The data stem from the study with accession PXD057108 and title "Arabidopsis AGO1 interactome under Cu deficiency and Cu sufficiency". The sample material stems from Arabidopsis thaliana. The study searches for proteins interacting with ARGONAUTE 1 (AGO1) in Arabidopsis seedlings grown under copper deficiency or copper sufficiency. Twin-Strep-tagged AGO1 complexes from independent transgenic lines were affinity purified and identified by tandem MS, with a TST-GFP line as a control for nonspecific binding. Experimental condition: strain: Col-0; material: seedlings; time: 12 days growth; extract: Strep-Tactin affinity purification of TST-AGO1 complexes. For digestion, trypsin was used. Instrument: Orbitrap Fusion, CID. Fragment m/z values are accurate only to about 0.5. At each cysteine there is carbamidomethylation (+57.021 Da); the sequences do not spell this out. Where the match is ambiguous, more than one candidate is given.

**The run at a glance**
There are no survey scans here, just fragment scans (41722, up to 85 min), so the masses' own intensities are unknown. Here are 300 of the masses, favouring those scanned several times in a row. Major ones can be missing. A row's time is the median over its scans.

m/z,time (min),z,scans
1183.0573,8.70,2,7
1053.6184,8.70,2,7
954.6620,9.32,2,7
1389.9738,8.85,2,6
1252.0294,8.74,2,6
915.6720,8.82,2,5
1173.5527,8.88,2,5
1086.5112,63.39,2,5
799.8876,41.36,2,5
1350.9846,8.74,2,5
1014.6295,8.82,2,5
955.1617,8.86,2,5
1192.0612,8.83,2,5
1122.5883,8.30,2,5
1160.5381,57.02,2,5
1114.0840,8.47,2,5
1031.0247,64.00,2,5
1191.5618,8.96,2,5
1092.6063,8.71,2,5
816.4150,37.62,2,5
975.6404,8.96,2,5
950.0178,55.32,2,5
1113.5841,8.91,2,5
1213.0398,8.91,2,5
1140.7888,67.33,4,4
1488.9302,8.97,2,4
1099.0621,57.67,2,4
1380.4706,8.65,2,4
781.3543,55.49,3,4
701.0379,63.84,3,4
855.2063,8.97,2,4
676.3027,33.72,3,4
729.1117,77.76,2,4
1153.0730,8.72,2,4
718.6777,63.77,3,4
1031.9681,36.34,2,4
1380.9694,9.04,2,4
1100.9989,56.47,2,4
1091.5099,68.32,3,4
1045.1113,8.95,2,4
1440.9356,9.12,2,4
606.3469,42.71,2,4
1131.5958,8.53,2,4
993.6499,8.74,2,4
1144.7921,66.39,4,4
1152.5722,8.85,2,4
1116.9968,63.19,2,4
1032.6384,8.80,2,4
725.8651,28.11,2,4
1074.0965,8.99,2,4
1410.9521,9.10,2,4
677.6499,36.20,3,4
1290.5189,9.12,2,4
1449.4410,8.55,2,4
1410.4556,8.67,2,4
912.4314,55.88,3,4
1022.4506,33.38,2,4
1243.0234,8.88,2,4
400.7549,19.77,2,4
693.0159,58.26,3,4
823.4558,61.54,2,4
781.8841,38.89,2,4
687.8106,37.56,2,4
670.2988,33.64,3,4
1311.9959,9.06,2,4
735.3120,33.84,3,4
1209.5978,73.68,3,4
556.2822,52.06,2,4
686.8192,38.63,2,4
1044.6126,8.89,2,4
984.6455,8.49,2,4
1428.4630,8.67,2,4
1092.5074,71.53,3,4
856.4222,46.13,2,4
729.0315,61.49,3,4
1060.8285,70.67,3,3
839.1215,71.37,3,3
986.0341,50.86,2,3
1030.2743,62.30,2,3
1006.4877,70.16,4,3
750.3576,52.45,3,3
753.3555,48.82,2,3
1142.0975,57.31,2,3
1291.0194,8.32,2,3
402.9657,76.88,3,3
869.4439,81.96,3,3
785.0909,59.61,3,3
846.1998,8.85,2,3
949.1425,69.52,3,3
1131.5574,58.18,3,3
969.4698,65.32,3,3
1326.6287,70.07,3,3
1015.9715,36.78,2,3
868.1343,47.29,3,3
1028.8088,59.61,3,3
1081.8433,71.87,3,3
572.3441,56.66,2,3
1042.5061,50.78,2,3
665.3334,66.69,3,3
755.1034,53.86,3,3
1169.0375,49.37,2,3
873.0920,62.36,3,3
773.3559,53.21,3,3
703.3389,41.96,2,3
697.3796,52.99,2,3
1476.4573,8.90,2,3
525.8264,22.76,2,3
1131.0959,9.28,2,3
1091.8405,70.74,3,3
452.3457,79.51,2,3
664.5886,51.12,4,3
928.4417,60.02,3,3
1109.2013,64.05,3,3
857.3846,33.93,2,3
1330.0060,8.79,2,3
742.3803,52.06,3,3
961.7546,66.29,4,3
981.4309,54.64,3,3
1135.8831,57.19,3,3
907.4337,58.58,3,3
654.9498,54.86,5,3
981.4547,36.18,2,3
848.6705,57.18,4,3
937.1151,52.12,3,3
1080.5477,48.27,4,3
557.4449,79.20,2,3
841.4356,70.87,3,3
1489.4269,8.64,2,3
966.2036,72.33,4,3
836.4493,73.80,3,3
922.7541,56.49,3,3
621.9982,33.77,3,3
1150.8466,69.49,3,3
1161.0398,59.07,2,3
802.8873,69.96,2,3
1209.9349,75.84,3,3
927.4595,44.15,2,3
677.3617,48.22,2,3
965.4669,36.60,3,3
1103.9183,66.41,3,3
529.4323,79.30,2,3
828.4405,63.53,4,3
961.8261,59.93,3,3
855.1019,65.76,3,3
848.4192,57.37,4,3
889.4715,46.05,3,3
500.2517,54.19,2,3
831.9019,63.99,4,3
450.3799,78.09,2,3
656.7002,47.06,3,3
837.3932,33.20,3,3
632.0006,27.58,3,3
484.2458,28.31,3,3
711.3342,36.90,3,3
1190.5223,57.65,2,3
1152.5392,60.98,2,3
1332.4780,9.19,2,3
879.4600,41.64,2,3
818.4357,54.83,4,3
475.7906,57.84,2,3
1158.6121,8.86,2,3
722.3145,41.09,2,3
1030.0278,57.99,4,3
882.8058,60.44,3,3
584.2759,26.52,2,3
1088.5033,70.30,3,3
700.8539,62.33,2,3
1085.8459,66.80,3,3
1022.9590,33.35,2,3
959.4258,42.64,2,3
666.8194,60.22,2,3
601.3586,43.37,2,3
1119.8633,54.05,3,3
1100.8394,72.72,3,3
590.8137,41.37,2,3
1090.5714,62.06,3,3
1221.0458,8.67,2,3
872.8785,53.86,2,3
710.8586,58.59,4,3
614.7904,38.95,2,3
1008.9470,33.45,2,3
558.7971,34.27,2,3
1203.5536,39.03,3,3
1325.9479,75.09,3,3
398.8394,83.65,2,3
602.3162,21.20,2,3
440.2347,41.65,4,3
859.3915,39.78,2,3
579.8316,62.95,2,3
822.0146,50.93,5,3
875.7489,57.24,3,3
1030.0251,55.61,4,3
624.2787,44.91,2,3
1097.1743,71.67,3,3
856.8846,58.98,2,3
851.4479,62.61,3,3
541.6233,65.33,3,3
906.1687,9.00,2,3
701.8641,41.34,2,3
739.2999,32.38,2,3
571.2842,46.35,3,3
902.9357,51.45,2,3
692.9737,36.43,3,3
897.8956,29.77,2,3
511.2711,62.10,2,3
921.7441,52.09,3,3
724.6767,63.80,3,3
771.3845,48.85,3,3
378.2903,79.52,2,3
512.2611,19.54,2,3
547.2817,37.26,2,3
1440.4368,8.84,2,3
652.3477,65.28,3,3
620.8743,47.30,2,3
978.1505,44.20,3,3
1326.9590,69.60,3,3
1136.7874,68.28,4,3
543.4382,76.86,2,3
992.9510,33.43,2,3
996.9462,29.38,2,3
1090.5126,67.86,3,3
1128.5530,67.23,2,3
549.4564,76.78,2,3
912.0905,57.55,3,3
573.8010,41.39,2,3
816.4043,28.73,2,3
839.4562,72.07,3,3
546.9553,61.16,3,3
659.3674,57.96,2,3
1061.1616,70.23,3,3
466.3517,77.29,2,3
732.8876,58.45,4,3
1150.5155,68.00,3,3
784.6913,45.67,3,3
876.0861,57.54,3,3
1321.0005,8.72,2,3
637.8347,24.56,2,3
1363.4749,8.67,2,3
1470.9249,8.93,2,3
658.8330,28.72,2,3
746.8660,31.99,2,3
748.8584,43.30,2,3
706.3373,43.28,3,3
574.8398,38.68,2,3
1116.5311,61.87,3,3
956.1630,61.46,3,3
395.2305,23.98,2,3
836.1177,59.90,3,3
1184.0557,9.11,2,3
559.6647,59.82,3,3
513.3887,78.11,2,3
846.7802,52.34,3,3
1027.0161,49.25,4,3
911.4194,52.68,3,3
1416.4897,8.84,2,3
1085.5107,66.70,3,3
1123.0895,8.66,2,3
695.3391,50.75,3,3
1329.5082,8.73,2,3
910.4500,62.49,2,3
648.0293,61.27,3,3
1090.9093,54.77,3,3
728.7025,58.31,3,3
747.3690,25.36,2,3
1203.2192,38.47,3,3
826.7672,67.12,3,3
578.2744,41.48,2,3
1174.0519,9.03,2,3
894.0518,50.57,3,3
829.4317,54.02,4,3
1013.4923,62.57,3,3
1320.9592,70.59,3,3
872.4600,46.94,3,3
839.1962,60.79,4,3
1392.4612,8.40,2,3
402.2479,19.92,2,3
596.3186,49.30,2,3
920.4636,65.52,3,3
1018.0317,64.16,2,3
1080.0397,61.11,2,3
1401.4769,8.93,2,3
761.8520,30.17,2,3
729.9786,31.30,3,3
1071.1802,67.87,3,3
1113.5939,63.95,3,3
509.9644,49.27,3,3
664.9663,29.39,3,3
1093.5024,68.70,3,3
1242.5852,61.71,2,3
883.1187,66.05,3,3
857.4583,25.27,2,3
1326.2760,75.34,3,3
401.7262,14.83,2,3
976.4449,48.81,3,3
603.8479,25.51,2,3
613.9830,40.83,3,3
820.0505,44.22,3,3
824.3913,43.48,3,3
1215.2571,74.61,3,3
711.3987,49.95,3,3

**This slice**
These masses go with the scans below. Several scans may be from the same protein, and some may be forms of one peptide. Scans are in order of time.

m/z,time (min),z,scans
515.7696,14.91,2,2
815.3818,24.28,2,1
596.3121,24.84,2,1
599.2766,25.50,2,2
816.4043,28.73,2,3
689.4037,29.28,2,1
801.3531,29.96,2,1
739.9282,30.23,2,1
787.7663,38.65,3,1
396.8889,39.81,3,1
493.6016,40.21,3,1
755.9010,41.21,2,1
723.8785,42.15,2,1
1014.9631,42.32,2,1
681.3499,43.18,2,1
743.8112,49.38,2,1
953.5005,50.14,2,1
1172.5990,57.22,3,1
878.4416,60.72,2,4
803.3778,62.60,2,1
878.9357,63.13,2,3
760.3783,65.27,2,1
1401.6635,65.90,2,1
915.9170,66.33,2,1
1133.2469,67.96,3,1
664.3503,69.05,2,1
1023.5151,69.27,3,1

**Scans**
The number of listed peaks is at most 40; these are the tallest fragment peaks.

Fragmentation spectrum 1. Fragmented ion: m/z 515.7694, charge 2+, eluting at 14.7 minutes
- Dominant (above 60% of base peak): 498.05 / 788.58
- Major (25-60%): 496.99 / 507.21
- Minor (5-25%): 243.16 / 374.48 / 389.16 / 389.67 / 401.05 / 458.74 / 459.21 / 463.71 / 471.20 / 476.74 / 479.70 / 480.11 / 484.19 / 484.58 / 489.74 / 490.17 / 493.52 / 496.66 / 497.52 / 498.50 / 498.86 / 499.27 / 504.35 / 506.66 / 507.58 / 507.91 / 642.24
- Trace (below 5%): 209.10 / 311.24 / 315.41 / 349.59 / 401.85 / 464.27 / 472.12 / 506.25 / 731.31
Top hit: NKGNIDGNAK
Posterior probability: 0.99
Peak identities: 788.58 = y8, 507.21 = precursor-H2O++, 389.16 = y4, 642.24 = b6, 458.74 = y9++, 504.35 = y5, 243.16 = b2, 731.31 = y7

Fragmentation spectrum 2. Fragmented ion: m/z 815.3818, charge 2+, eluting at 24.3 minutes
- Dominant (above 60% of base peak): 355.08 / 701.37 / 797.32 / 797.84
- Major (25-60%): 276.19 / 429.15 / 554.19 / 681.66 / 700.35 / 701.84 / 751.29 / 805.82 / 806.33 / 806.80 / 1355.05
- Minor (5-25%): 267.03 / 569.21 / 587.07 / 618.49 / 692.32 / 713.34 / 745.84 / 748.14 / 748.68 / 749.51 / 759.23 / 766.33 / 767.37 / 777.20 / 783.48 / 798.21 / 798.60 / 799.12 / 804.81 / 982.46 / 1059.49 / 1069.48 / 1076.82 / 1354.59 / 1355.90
Top hit: KPYTNGSNVDYDTR
Posterior probability: 0.90
Peak identities: 751.29 = y13++ or y6-NH3, 806.80 = precursor-H2O++, 276.19 = y2, 554.19 = y4, 748.14 = b7, 1059.49 = b10-NH3, 1354.59 = b12

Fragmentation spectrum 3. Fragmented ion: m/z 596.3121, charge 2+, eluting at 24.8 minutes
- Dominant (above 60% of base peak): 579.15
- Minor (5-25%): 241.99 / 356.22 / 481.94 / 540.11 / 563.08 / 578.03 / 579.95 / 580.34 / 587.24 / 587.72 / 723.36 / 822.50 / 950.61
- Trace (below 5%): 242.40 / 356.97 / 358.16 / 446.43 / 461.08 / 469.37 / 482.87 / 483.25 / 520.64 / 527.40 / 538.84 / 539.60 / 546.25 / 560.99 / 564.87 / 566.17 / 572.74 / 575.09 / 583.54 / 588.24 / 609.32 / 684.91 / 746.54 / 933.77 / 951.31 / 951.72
Top hit: LQQVNYNQGK
Posterior probability: 0.99
Peak identities: 950.61 = y8, 587.24 = precursor-H2O++, 822.50 = y7, 723.36 = y6, 583.54 = b5, 609.32 = y5, 469.37 = b4, 242.40 = b2, 746.54 = b6, 446.43 = y4

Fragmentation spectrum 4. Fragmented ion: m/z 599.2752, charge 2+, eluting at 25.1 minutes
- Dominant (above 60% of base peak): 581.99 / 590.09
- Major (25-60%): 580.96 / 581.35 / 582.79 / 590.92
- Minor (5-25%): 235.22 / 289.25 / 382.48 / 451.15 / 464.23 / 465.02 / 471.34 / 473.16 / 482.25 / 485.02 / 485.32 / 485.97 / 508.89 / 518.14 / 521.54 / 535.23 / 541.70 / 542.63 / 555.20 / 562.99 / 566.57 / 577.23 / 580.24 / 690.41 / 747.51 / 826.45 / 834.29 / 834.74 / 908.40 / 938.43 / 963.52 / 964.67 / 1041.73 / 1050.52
Top hit: FSESGGDGSGGIK
Posterior probability: 0.99
Peak identities: 590.09 = precursor-H2O++, 747.51 = y9, 834.29 = y10, 482.25 = y11++, 518.14 = y6, 1050.52 = y12, 963.52 = y11, 690.41 = y8, 235.22 = b2, 938.43 = b11, 451.15 = b4

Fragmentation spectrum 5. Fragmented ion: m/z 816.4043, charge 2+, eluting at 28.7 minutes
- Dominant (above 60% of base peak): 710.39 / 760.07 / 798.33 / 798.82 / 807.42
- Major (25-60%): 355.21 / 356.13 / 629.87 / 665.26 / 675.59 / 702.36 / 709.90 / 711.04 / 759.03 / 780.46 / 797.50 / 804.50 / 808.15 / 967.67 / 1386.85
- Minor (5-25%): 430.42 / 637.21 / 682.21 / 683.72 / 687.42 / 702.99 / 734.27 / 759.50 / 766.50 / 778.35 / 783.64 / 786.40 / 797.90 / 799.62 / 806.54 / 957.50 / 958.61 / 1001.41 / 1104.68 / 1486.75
Top hit: none found

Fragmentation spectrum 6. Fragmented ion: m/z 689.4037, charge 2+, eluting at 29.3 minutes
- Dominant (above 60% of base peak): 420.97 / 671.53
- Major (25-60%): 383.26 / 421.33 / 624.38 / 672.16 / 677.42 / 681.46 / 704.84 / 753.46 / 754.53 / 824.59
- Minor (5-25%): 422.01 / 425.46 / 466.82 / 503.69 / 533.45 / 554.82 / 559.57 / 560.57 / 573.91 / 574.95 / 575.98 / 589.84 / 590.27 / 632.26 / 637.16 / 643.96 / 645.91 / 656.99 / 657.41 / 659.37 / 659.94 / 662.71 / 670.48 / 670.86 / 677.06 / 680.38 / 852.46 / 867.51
Top hit: AQLQLAEIKHAR
Posterior probability: 0.99
Peak identities: 824.59 = y7, 624.38 = y5, 753.46 = y6, 383.26 = y3, 533.45 = y9++, 680.38 = precursor-H2O++, 589.84 = y10++, 867.51 = b8

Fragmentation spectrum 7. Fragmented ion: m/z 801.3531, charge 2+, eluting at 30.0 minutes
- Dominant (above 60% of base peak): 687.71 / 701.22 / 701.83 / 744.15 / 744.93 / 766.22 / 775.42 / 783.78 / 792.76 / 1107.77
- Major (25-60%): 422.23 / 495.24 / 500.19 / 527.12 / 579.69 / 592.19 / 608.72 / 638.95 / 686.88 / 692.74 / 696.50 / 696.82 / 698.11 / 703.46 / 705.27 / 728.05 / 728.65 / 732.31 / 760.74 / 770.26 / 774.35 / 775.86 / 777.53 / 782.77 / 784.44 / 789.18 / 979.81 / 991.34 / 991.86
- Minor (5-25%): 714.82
Top hit: AEMYTGDEICREK
Posterior probability: 0.99
Peak identities: 792.76 = precursor-H2O++, 1107.77 = y9, 701.22 = y11++, 705.27 = y5, 592.19 = y4, 495.24 = b4

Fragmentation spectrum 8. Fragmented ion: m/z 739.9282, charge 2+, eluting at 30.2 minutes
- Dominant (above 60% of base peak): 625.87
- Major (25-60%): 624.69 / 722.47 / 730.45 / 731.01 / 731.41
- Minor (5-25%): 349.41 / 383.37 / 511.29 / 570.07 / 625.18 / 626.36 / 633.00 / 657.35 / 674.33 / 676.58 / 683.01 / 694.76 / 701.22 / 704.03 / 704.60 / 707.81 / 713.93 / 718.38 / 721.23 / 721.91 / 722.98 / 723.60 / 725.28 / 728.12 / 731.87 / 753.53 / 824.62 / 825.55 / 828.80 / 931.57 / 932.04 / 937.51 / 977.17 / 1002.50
Against scan 6, the neutral mass is about 101.05 Da heavier. Recurring here: that scan's y3, y5, y6 and y7.
Top hit: TAQLQLAEIKHAR
Posterior probability: 0.99
Peak identities: 731.41 = precursor-H2O++, 624.69 = y5, 937.51 = y8, 824.62 = y7, 383.37 = y3, 511.29 = y4, 753.53 = y6, 825.55 = y7 iso1

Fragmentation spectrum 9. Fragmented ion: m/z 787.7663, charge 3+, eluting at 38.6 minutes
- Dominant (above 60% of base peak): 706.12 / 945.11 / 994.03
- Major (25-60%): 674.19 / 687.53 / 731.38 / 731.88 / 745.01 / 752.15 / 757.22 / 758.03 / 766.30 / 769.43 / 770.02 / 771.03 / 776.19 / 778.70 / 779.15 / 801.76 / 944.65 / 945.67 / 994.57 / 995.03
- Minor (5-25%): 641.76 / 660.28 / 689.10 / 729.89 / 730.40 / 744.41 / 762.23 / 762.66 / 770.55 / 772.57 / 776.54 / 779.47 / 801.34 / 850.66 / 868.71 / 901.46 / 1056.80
Top hit: VFKVSTVSTSPIDGQKPGTSGLR
Posterior probability: 0.90
Peak identities: 994.03 = y20++, 757.22 = y15++, 687.53 = y7, 944.65 = y19++, 744.41 = b7-NH3, 850.66 = y17++, 801.34 = y16++, 901.46 = y18++

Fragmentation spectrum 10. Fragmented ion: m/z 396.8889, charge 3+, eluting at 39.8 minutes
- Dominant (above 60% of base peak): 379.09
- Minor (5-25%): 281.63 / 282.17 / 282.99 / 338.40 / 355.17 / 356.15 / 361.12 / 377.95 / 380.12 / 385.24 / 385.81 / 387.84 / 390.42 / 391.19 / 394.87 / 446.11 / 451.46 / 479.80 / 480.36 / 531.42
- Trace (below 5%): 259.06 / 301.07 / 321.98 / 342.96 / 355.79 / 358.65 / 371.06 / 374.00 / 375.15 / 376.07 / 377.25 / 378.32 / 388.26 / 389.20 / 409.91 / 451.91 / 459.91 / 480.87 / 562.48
Top hit: no confident match

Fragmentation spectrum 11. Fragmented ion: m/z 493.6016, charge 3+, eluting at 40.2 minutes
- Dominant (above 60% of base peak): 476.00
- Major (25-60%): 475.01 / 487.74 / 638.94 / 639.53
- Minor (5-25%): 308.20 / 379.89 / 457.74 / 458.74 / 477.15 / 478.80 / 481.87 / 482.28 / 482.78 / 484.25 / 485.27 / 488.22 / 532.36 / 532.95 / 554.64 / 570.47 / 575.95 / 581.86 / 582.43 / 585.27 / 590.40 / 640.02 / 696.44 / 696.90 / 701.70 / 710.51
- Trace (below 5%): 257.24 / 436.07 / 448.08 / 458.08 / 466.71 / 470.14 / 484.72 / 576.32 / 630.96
Top hit: SDNVVHIEPVLEK
Posterior probability: 0.99
Peak identities: 487.74 = precursor-H2O+++, 638.94 = y11++, 532.36 = y9++, 488.22 = y4, 585.27 = y5, 581.86 = y10++

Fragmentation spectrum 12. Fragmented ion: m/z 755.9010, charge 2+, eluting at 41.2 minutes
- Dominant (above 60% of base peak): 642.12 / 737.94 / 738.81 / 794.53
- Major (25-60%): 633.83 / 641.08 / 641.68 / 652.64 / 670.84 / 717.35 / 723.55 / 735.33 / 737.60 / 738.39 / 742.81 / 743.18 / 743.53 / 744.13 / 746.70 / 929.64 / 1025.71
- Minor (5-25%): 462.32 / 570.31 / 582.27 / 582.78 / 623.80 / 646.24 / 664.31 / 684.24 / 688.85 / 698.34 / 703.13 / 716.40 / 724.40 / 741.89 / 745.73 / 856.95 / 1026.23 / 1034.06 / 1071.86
Top hit: AIASFKVPDYNSAK
Posterior probability: 0.60
Competing matches: anything else (0.40)
Peak identities: 794.53 = y7, 717.35 = b7, 746.70 = precursor-H2O++, 929.64 = b9, 462.32 = a5, 582.27 = y5

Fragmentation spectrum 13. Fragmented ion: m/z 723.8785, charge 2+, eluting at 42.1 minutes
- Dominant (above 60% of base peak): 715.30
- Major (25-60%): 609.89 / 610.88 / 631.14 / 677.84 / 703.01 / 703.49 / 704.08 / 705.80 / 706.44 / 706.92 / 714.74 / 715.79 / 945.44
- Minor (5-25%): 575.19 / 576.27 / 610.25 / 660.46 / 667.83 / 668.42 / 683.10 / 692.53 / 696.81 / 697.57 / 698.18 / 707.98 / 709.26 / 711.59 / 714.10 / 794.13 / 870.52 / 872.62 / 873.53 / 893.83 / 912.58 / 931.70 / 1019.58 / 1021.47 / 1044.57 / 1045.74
Top hit: SSEVVEIQGETLR
Posterior probability: 0.90
Peak identities: 714.74 = precursor-H2O++, 703.01 = y6, 631.14 = b6, 945.44 = y8, 575.19 = y5, 1044.57 = y9

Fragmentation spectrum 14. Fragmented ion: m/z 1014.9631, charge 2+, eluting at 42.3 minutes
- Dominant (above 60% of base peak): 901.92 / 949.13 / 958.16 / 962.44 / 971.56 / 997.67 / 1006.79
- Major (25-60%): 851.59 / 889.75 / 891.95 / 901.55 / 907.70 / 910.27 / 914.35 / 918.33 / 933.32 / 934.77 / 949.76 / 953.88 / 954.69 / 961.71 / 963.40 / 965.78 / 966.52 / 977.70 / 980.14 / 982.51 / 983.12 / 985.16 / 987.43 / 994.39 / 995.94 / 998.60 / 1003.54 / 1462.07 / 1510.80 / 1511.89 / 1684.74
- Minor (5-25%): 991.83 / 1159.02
Top hit: SREEFEKFVQDDSSPASA
Posterior probability: 0.60
Competing matches: anything else (0.40)
Peak identities: 971.56 = y17++, 1006.79 = precursor-NH3++, 1510.80 = b12, 1511.89 = b12 iso1, 1684.74 = b14

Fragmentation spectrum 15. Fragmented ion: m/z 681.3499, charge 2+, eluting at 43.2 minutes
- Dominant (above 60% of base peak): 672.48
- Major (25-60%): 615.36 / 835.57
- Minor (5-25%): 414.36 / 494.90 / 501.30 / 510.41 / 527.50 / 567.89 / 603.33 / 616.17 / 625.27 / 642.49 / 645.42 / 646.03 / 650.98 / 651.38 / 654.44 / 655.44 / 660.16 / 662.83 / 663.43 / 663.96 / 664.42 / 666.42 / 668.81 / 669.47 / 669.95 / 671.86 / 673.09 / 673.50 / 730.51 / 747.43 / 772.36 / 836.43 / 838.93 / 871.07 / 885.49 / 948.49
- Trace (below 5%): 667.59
Top hit: SNVLLYGPPGCGK
Posterior probability: 0.90
Peak identities: 615.36 = y6, 835.57 = y8, 747.43 = b7, 836.43 = y8 iso1, 527.50 = b5, 948.49 = y9, 510.41 = b5-NH3, 730.51 = b7-NH3, 616.17 = y6 iso1, 655.44 = y7-NH3, 654.44 = y7-H2O, 414.36 = b4, 501.30 = y5-NH3

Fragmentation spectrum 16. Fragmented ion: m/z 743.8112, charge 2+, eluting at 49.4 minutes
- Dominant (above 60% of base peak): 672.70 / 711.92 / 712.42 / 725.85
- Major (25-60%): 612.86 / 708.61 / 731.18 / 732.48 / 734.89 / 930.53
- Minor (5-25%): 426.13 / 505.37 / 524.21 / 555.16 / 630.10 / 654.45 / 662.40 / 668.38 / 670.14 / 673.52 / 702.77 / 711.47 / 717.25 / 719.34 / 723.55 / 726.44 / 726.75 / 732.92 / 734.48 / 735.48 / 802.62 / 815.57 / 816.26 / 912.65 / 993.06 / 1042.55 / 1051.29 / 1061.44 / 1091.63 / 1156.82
Top hit: M[+15.9949]DYMDFIQDHR
Posterior probability: 0.99
Peak identities: 734.89 = precursor-H2O++, 612.86 = y9++, 930.53 = y7, 1061.44 = y8, 426.13 = b3, 668.38 = y5, 815.57 = y6, 555.16 = y4

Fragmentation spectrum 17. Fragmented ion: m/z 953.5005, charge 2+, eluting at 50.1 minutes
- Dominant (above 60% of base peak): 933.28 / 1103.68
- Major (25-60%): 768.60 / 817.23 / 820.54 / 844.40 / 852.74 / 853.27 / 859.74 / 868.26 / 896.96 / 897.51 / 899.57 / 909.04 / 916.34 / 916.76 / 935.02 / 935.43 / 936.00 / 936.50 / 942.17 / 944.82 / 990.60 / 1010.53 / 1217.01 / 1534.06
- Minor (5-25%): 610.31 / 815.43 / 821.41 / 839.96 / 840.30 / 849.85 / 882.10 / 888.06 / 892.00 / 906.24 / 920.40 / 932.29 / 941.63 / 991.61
Top hit: AMAVDTTILGLSKEEAEK
Posterior probability: 0.99
Peak identities: 1103.68 = y10, 916.76 = b9, 1217.01 = y11, 944.82 = precursor-H2O++, 817.23 = y15++, 1534.06 = y14, 852.74 = y16++, 990.60 = y9, 820.54 = y7, 909.04 = y17-H2O++, 991.61 = y9 iso1

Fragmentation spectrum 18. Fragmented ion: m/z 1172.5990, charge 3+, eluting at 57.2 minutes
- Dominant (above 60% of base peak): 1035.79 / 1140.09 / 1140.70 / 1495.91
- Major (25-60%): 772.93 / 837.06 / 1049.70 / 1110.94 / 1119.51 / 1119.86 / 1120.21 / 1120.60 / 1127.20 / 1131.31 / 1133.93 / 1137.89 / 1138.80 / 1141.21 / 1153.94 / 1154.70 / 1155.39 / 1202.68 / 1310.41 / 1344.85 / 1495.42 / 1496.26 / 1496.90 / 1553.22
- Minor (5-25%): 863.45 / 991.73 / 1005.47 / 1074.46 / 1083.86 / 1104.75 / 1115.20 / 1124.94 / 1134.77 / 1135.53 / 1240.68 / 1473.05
Top hit: LAIIDPTSGDQPLYNEDKTVAVTVNGEIYNHK picked at isotope +1
Posterior probability: 0.60
Competing matches: anything else (0.40)
Peak identities: 1035.79 = y28+++, 1553.22 = y28++, 1110.94 = y30+++, 1495.42 = y27++, 1153.94 = y20++, 1202.68 = y21++, 837.06 = y15++, 1344.85 = y12, 772.93 = y14++

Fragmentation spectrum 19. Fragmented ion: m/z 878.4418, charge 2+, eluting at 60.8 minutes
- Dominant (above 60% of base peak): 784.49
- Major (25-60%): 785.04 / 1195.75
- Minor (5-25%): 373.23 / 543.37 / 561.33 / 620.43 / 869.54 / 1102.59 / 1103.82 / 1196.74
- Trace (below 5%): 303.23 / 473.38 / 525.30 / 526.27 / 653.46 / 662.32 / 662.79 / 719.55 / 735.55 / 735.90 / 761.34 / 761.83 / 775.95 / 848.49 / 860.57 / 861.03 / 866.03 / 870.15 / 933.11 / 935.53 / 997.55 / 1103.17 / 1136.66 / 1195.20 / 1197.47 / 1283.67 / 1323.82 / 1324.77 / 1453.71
Top hit: STPFQPYSEVFGIQR
Posterior probability: 0.50
Competing matches: STPFQPYSEVFGLQR (0.50)
The I/L forms fit the peaks equally well.
Peak identities under the best match: 784.49 = y13++, 1195.75 = y10, 1196.74 = y10 iso1, 869.54 = precursor-H2O++, 620.43 = y5, 561.33 = b5, 543.37 = b5-H2O, 473.38 = y4, 1323.82 = y11, 653.46 = y11-H2O++, 719.55 = y6, 735.90 = y12++, 848.49 = y7, 935.53 = y8, 303.23 = y2, 1283.67 = b11, 1136.66 = b10, 1324.77 = y11 iso1

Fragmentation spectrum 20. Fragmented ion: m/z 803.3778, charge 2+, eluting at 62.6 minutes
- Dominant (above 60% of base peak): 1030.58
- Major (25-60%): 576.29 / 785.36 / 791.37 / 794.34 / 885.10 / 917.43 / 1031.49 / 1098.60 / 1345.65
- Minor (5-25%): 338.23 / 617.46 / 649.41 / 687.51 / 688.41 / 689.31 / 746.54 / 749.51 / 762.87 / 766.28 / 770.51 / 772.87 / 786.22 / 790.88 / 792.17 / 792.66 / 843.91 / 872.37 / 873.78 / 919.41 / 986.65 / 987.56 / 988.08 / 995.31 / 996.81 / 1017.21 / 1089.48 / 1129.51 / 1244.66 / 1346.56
Top hit: FLTDVIDDYGEYR
Posterior probability: 0.99
Peak identities: 1030.58 = y8, 794.34 = precursor-H2O++, 917.43 = y7, 1031.49 = y8 iso1, 785.36 = y6-NH3, 1345.65 = y11, 576.29 = b5, 687.51 = y5, 786.22 = y6-NH3 iso1, 338.23 = y2, 1129.51 = y9, 1244.66 = y10, 919.41 = b8, 1346.56 = y11 iso1

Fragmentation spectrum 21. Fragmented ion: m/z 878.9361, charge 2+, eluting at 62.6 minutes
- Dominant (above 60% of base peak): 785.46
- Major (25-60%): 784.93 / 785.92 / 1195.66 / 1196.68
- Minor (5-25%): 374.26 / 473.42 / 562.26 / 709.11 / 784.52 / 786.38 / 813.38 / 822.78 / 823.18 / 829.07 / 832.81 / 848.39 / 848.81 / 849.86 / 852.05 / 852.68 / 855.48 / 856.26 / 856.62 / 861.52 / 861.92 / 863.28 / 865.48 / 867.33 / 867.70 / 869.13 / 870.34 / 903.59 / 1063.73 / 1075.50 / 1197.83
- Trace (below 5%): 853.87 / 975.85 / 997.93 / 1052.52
Top hit: STPFQ[+0.9840]PYSEVFGIQR
Posterior probability: 0.25
Competing matches: STPFQ[+0.9840]PYSEVFGLQR (0.10); anything else (0.65)
The I/L forms fit the peaks equally well.
Peak identities under the best match: 784.93 = y13++, 1195.66 = y10, 848.39 = y7, 562.26 = b5, 473.42 = y4

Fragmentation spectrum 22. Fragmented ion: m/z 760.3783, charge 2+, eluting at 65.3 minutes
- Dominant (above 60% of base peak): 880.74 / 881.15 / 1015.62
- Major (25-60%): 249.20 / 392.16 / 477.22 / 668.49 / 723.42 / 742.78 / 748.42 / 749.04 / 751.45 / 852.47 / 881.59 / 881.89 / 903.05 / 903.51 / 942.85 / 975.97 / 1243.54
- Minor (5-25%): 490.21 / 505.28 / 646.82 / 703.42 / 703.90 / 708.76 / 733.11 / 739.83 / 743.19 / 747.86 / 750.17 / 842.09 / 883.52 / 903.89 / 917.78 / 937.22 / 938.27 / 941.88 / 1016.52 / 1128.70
Top hit: LYDIYSQFLDSR
Posterior probability: 0.99
Peak identities: 1015.62 = y8, 852.47 = y7, 392.16 = b3, 668.49 = b5, 751.45 = precursor-H2O++, 1243.54 = y10, 249.20 = a2, 883.52 = b7, 505.28 = b4, 703.90 = y11++, 490.21 = y4, 1016.52 = y8 iso1, 1128.70 = y9

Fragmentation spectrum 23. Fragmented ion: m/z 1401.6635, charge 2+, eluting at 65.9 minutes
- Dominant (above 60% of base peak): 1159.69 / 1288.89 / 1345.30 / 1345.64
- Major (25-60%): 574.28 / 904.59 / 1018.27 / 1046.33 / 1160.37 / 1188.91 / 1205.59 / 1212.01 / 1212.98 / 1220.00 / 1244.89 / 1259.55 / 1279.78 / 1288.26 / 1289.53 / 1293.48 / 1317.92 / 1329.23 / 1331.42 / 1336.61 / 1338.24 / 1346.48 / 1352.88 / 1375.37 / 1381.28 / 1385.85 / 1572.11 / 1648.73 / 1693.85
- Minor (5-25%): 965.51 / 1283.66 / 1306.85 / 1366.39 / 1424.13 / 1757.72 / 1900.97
Top hit: AYNSNGLGFGDGYVEVLAATQTPGESGK
Posterior probability: 0.60
Competing matches: PEAYLFQKFLDFDESSYNNYRR (0.15); anything else (0.25)
Different peptides fit this precursor.
Peak identities under the best match: 1159.69 = y12, 574.28 = y6, 904.59 = y9, 1046.33 = y11, 1366.39 = y27++

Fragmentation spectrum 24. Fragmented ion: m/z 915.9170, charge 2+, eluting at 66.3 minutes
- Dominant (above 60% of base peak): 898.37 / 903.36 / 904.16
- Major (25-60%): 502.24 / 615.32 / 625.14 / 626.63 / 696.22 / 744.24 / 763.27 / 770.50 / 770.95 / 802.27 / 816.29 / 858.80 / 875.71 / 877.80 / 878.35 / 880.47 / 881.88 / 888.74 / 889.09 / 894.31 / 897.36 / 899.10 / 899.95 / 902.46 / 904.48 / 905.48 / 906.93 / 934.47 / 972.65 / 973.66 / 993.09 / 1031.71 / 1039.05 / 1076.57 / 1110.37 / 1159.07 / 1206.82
Top hit: CEGYDAYDLEILVDR
Posterior probability: 0.99
Peak identities: 906.93 = precursor-H2O++, 502.24 = y4, 625.14 = b5, 972.65 = y8, 744.24 = y6, 615.32 = y5, 696.22 = b6, 1206.82 = y10

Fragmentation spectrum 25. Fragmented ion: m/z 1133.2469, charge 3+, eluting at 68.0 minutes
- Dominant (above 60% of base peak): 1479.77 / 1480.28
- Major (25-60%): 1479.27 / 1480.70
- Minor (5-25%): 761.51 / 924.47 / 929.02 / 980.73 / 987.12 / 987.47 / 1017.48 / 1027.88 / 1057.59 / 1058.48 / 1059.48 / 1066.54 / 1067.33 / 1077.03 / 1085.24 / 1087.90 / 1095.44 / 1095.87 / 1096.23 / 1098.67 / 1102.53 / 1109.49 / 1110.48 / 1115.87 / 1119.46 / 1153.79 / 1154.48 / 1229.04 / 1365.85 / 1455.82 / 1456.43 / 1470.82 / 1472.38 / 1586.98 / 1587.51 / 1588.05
Top hit: LIDVPMSNCINSGINKVYILTQYNSASLNR
Posterior probability: 0.60
Competing matches: anything else (0.40)
Peak identities: 1479.27 = y26++, 1095.87 = y29+++, 761.51 = y7, 924.47 = y8, 1153.79 = y10, 1119.46 = y20-H2O++, 1066.54 = b19++, 1027.88 = y18++, 1057.59 = b19-H2O++

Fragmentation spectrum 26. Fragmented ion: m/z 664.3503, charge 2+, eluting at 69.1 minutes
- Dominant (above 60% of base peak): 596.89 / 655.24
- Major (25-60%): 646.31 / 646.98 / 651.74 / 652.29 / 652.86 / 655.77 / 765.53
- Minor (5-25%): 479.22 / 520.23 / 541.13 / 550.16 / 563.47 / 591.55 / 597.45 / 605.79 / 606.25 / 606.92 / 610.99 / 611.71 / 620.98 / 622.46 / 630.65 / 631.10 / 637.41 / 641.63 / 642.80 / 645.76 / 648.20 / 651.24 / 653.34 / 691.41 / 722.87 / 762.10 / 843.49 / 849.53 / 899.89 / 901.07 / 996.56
Top hit: FQSTVQSAFTLV
Posterior probability: 0.90
Peak identities: 655.24 = precursor-H2O++, 765.53 = y7, 637.41 = y6, 996.56 = b9, 691.41 = b6, 849.53 = b8, 479.22 = y4, 563.47 = b5

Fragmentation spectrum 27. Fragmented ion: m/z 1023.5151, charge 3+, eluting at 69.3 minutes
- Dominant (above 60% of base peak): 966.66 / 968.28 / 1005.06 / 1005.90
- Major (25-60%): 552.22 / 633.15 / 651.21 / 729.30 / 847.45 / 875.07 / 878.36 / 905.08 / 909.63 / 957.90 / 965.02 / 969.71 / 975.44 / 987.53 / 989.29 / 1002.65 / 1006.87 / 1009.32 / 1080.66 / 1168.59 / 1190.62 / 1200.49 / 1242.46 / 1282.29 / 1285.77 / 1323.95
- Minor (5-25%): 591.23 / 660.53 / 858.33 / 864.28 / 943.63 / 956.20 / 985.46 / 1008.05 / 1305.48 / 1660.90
Top hit: VVDLAHLVASKWPGAEAVGSGDPLEDFCK picked at isotope +1
Posterior probability: 0.75
Competing matches: anything else (0.25)
Peak identities: 1005.90 = b10, 968.28 = y18++, 1006.87 = b10 iso1, 875.07 = y17++, 1080.66 = y9, 1323.95 = y12, 1285.77 = y24++, 660.53 = b12++, 864.28 = b17-H2O++

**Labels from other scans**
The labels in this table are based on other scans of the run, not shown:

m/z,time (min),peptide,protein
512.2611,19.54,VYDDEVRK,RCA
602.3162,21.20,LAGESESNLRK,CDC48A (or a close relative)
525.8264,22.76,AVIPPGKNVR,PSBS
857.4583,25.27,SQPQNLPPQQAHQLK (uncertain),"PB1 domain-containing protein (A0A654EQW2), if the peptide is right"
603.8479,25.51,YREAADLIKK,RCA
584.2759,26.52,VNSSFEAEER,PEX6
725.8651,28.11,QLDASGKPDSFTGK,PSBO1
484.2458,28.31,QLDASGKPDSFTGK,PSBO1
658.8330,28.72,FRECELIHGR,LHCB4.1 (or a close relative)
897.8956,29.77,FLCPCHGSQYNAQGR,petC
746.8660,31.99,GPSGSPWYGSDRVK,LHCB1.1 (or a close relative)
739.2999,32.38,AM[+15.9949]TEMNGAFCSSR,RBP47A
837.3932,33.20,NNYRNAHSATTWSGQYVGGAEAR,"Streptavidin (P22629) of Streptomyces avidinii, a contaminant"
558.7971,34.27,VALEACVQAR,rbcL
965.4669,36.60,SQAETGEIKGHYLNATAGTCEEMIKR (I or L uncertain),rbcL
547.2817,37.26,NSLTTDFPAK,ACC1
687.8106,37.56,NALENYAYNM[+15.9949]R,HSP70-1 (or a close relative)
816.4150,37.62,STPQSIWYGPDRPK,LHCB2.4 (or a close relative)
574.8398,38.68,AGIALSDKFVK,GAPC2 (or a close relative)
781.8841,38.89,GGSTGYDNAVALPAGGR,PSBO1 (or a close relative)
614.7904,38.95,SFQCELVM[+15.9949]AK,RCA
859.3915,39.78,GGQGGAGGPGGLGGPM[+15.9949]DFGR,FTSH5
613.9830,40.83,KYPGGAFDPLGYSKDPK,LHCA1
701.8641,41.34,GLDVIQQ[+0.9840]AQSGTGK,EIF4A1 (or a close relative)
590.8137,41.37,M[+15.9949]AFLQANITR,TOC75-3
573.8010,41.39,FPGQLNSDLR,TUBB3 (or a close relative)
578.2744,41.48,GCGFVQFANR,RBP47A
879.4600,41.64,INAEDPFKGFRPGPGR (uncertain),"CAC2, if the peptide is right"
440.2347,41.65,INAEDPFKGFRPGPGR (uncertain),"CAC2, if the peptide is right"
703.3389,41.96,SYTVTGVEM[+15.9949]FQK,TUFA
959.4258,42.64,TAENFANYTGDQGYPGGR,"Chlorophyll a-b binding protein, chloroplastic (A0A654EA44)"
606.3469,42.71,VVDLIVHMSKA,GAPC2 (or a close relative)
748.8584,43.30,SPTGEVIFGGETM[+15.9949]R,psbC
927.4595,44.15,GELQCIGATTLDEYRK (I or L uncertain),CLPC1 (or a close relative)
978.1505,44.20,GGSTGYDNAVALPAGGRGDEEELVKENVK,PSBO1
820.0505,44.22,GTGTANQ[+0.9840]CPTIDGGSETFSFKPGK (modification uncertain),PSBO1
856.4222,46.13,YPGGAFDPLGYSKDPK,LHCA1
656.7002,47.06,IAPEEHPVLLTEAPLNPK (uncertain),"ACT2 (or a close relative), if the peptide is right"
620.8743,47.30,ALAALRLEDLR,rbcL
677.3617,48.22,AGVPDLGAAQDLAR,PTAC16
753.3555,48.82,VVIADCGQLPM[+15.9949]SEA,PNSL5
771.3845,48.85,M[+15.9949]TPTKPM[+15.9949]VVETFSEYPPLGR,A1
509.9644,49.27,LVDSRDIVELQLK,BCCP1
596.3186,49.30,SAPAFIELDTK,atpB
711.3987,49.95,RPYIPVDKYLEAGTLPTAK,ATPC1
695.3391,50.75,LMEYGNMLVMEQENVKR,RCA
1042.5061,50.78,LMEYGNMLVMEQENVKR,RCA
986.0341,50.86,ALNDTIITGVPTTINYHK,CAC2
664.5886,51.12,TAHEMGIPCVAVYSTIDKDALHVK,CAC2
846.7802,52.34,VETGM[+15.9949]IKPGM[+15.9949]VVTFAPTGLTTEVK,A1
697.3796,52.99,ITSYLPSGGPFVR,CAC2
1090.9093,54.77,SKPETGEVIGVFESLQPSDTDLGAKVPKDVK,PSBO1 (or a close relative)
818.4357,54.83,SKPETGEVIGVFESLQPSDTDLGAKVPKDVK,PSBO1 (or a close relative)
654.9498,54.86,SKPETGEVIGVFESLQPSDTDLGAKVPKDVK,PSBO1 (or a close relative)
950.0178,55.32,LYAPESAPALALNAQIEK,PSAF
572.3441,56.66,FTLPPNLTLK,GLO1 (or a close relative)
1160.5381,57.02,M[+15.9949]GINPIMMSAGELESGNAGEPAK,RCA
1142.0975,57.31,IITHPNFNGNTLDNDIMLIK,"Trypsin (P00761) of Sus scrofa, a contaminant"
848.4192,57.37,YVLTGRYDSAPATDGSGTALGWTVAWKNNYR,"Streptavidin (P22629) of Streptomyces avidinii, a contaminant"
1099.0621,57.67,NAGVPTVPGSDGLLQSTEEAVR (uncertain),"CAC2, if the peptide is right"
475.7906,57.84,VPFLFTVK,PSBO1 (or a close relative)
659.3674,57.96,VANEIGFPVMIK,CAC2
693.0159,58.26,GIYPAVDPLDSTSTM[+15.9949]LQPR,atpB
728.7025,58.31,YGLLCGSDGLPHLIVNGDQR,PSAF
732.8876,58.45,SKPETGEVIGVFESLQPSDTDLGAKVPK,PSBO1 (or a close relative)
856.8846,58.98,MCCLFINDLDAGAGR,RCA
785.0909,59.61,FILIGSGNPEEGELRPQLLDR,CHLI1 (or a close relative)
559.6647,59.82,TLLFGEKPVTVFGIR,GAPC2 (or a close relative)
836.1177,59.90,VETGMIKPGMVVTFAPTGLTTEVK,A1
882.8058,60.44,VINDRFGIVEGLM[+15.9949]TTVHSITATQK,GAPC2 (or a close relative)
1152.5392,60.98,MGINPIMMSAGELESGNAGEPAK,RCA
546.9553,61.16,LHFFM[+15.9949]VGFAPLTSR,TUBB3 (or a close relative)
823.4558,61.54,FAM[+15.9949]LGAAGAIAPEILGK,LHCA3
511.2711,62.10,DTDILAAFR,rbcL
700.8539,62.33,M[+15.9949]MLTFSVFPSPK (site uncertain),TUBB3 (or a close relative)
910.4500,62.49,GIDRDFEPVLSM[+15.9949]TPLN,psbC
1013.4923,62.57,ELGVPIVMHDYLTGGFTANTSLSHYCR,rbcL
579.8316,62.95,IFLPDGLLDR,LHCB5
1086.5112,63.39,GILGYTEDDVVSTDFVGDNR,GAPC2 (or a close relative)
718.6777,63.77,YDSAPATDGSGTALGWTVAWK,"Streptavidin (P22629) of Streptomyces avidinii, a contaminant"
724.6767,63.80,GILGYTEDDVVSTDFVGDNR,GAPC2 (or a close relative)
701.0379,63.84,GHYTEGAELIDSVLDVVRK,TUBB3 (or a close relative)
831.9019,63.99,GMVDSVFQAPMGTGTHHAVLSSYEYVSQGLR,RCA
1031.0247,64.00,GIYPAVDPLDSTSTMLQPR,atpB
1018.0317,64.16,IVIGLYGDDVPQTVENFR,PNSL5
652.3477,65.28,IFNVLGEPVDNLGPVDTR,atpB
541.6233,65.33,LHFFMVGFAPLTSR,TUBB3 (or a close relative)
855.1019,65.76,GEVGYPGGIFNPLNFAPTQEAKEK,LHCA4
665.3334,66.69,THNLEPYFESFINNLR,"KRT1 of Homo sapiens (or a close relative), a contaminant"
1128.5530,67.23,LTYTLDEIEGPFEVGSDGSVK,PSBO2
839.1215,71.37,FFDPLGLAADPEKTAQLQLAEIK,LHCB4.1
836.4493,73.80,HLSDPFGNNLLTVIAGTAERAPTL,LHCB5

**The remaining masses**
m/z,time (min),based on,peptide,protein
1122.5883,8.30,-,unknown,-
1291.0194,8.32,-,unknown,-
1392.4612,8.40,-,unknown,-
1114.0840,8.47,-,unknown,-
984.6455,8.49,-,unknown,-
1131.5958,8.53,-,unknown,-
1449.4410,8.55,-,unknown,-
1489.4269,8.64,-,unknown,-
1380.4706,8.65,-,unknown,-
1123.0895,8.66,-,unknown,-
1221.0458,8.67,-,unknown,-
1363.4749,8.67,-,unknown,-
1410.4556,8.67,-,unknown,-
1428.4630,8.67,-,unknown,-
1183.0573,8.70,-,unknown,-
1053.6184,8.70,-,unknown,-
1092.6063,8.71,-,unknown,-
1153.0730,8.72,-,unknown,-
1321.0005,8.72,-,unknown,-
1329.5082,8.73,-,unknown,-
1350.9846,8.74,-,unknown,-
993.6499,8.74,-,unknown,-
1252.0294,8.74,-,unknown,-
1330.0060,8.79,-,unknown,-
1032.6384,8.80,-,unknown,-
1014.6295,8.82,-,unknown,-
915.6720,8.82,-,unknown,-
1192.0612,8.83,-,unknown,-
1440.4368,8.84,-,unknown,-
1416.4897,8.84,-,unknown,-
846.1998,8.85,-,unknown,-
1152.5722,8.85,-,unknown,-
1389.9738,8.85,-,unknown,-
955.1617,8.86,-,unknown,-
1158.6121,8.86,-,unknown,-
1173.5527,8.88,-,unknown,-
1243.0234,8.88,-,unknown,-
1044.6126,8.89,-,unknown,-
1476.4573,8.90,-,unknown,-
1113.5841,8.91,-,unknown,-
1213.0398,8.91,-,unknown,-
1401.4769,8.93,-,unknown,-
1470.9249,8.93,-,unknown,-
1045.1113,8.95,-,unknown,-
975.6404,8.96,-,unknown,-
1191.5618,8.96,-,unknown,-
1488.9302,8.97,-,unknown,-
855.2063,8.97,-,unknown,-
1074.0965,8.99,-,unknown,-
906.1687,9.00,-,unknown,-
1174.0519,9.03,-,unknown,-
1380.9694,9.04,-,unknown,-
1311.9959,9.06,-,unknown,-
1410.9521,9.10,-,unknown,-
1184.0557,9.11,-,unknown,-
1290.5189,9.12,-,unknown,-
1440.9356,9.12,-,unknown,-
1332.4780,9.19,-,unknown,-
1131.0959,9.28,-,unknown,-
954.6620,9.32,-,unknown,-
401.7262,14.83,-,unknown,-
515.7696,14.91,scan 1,NKGNIDGNAK,At1g23190
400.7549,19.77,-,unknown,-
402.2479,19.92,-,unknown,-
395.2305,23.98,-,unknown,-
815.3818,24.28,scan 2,KPYTNGSNVDYDTR,PEX14
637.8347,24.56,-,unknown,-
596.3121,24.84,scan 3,LQQVNYNQGK,TAF4B
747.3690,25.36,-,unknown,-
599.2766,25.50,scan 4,FSESGGDGSGGIK,PEX14
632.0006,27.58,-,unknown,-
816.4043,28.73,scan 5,unknown,-
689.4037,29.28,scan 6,AQLQLAEIKHAR,LHCB4.1 (or a close relative)
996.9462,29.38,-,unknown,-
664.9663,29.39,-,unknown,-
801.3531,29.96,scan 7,AEMYTGDEICREK,hypothetical protein (A0A5S9TFP6)
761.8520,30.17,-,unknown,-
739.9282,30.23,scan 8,TAQLQLAEIKHAR,LHCB4.1
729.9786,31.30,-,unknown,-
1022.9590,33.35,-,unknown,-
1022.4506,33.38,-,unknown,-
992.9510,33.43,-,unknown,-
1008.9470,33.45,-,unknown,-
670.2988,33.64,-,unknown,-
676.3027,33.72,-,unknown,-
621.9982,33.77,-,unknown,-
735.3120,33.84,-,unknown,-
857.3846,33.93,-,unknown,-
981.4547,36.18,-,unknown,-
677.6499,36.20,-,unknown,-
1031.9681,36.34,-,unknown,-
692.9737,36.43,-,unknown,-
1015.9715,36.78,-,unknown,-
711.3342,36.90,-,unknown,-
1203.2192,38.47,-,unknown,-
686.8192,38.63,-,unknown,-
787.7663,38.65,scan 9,VFKVSTVSTSPIDGQKPGTSGLR,At1g23190
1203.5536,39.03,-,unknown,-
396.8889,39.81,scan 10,unknown,-
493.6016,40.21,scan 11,SDNVVHIEPVLEK,PEX1
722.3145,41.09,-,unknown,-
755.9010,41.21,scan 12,AIASFKVPDYNSAK (uncertain),"VDAC2, if the peptide is right"
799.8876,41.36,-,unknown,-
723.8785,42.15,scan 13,SSEVVEIQGETLR,LARP1B
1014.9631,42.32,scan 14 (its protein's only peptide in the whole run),SREEFEKFVQDDSSPASA (uncertain),"AIG2A, if the peptide is right (rests on one peptide)"
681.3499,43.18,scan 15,SNVLLYGPPGCGK,PEX1
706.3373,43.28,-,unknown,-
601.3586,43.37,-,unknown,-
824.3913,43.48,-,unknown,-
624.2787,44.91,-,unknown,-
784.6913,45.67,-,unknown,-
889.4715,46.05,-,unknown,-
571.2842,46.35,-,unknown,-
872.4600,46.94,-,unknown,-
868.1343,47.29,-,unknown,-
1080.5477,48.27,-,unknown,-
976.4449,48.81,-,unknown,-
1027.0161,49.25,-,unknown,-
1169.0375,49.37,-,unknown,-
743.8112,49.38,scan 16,M[+15.9949]DYMDFIQDHR,ADG2
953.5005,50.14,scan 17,AMAVDTTILGLSKEEAEK,ADG2
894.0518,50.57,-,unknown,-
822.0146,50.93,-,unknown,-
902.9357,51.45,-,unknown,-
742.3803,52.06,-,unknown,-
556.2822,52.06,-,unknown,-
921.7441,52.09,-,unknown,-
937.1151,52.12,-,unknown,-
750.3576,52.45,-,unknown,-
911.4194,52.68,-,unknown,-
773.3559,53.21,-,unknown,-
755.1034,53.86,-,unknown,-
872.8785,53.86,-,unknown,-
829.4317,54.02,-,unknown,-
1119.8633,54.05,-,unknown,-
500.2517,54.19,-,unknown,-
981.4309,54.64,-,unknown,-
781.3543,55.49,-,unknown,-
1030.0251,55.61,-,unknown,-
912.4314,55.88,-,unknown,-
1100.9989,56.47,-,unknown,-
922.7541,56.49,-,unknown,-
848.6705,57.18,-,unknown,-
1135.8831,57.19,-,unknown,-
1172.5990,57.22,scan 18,LAIIDPTSGDQPLYNEDKTVAVTVNGEIYNHK picked at isotope +1 (uncertain),"ASN2, if the peptide is right"
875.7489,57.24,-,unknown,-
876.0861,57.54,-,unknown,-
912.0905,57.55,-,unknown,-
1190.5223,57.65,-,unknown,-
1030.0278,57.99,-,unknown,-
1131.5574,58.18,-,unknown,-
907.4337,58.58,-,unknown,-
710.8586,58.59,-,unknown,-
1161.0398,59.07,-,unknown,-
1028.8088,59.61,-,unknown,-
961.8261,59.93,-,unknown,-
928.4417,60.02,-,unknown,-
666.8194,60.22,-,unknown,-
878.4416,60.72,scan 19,STPFQPYSEVFGIQR (I or L uncertain),LHCB4.1 (or a close relative)
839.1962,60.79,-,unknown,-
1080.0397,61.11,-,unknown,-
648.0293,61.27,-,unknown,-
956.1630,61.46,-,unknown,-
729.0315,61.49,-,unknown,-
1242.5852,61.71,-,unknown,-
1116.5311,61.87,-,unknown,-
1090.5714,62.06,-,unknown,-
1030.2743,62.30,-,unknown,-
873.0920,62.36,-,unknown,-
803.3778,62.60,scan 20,FLTDVIDDYGEYR,PEX1
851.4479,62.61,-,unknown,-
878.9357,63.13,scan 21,STPFQ[+0.9840]PYSEVFGIQR (only a guess),"LHCB4.1 (or a close relative), if the peptide is right"
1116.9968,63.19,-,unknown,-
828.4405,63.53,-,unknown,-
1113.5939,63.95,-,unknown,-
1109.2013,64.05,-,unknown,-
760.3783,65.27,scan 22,LYDIYSQFLDSR,PEX1
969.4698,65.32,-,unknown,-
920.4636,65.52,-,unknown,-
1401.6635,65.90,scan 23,AYNSNGLGFGDGYVEVLAATQTPGESGK (uncertain),"ADG2, if the peptide is right"
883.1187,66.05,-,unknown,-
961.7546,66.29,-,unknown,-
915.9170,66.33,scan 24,CEGYDAYDLEILVDR,PEX1
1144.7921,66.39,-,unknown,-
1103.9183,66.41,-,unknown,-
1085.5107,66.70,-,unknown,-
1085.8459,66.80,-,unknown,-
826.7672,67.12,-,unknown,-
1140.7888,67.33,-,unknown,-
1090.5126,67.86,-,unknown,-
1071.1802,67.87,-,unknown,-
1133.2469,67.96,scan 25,LIDVPMSNCINSGINKVYILTQYNSASLNR (uncertain),"ADG2, if the peptide is right"
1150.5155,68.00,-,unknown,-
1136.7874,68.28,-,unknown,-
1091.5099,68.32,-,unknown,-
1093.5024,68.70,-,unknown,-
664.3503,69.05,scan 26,FQSTVQSAFTLV,ECH
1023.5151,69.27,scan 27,VVDLAHLVASKWPGAEAVGSGDPLEDFCK picked at isotope +1 (uncertain),"GAPB, if the peptide is right"
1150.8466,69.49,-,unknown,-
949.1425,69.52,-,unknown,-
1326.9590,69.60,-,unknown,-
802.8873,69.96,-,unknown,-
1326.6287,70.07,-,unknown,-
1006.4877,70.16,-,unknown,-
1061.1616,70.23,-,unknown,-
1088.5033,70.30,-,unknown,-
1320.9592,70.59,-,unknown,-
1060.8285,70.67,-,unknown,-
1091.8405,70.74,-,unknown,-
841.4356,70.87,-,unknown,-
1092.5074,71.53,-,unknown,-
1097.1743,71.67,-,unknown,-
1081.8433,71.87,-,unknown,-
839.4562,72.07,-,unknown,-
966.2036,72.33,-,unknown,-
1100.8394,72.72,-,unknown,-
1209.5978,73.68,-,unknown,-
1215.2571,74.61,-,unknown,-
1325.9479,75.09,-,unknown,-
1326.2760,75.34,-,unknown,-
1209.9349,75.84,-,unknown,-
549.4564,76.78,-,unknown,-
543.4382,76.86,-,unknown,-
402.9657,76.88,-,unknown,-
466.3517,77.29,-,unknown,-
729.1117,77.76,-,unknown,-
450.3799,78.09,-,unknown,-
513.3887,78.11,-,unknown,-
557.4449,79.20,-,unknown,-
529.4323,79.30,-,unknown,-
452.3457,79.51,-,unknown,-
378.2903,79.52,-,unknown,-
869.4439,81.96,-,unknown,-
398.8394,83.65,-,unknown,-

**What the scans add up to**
- Scans 1 and 9: 2 peptides of Probable phosphoglucomutase, cytoplasmic 1 (At1g23190, O49299). These scans cover residues 2-24 and 416-425 of its 583 residues.
- Scans 2 and 4: 2 peptides of Peroxisomal membrane protein PEX14 (PEX14, Q9FXT6). These scans cover residues 293-306 and 477-489 of its 507 residues.
- Scans 6, 8 and 19: 3 peptides of Chlorophyll a-b binding protein CP29.1, chloroplastic (LHCB4.1, Q07473). These scans cover residues 121-135 and 235-247 of its 290 residues. 2 of the peptides could also come from a close relative. Scan 21 may belong here too.
- Scans 11, 15, 20, 22 and 24: 5 peptides of Peroxisomal ATPase PEX1 (PEX1, Q9FNP1). These scans cover residues 519-531, 692-704, 776-790, 879-891 and 1105-1116 of its 1130 residues.
- Scans 16 and 17: 2 peptides of Glucose-1-phosphate adenylyltransferase large subunit 1, chloroplastic (ADG2, P55229). These scans cover residues 223-233 and 279-296 of its 522 residues. Scans 23 and 25 may belong here too.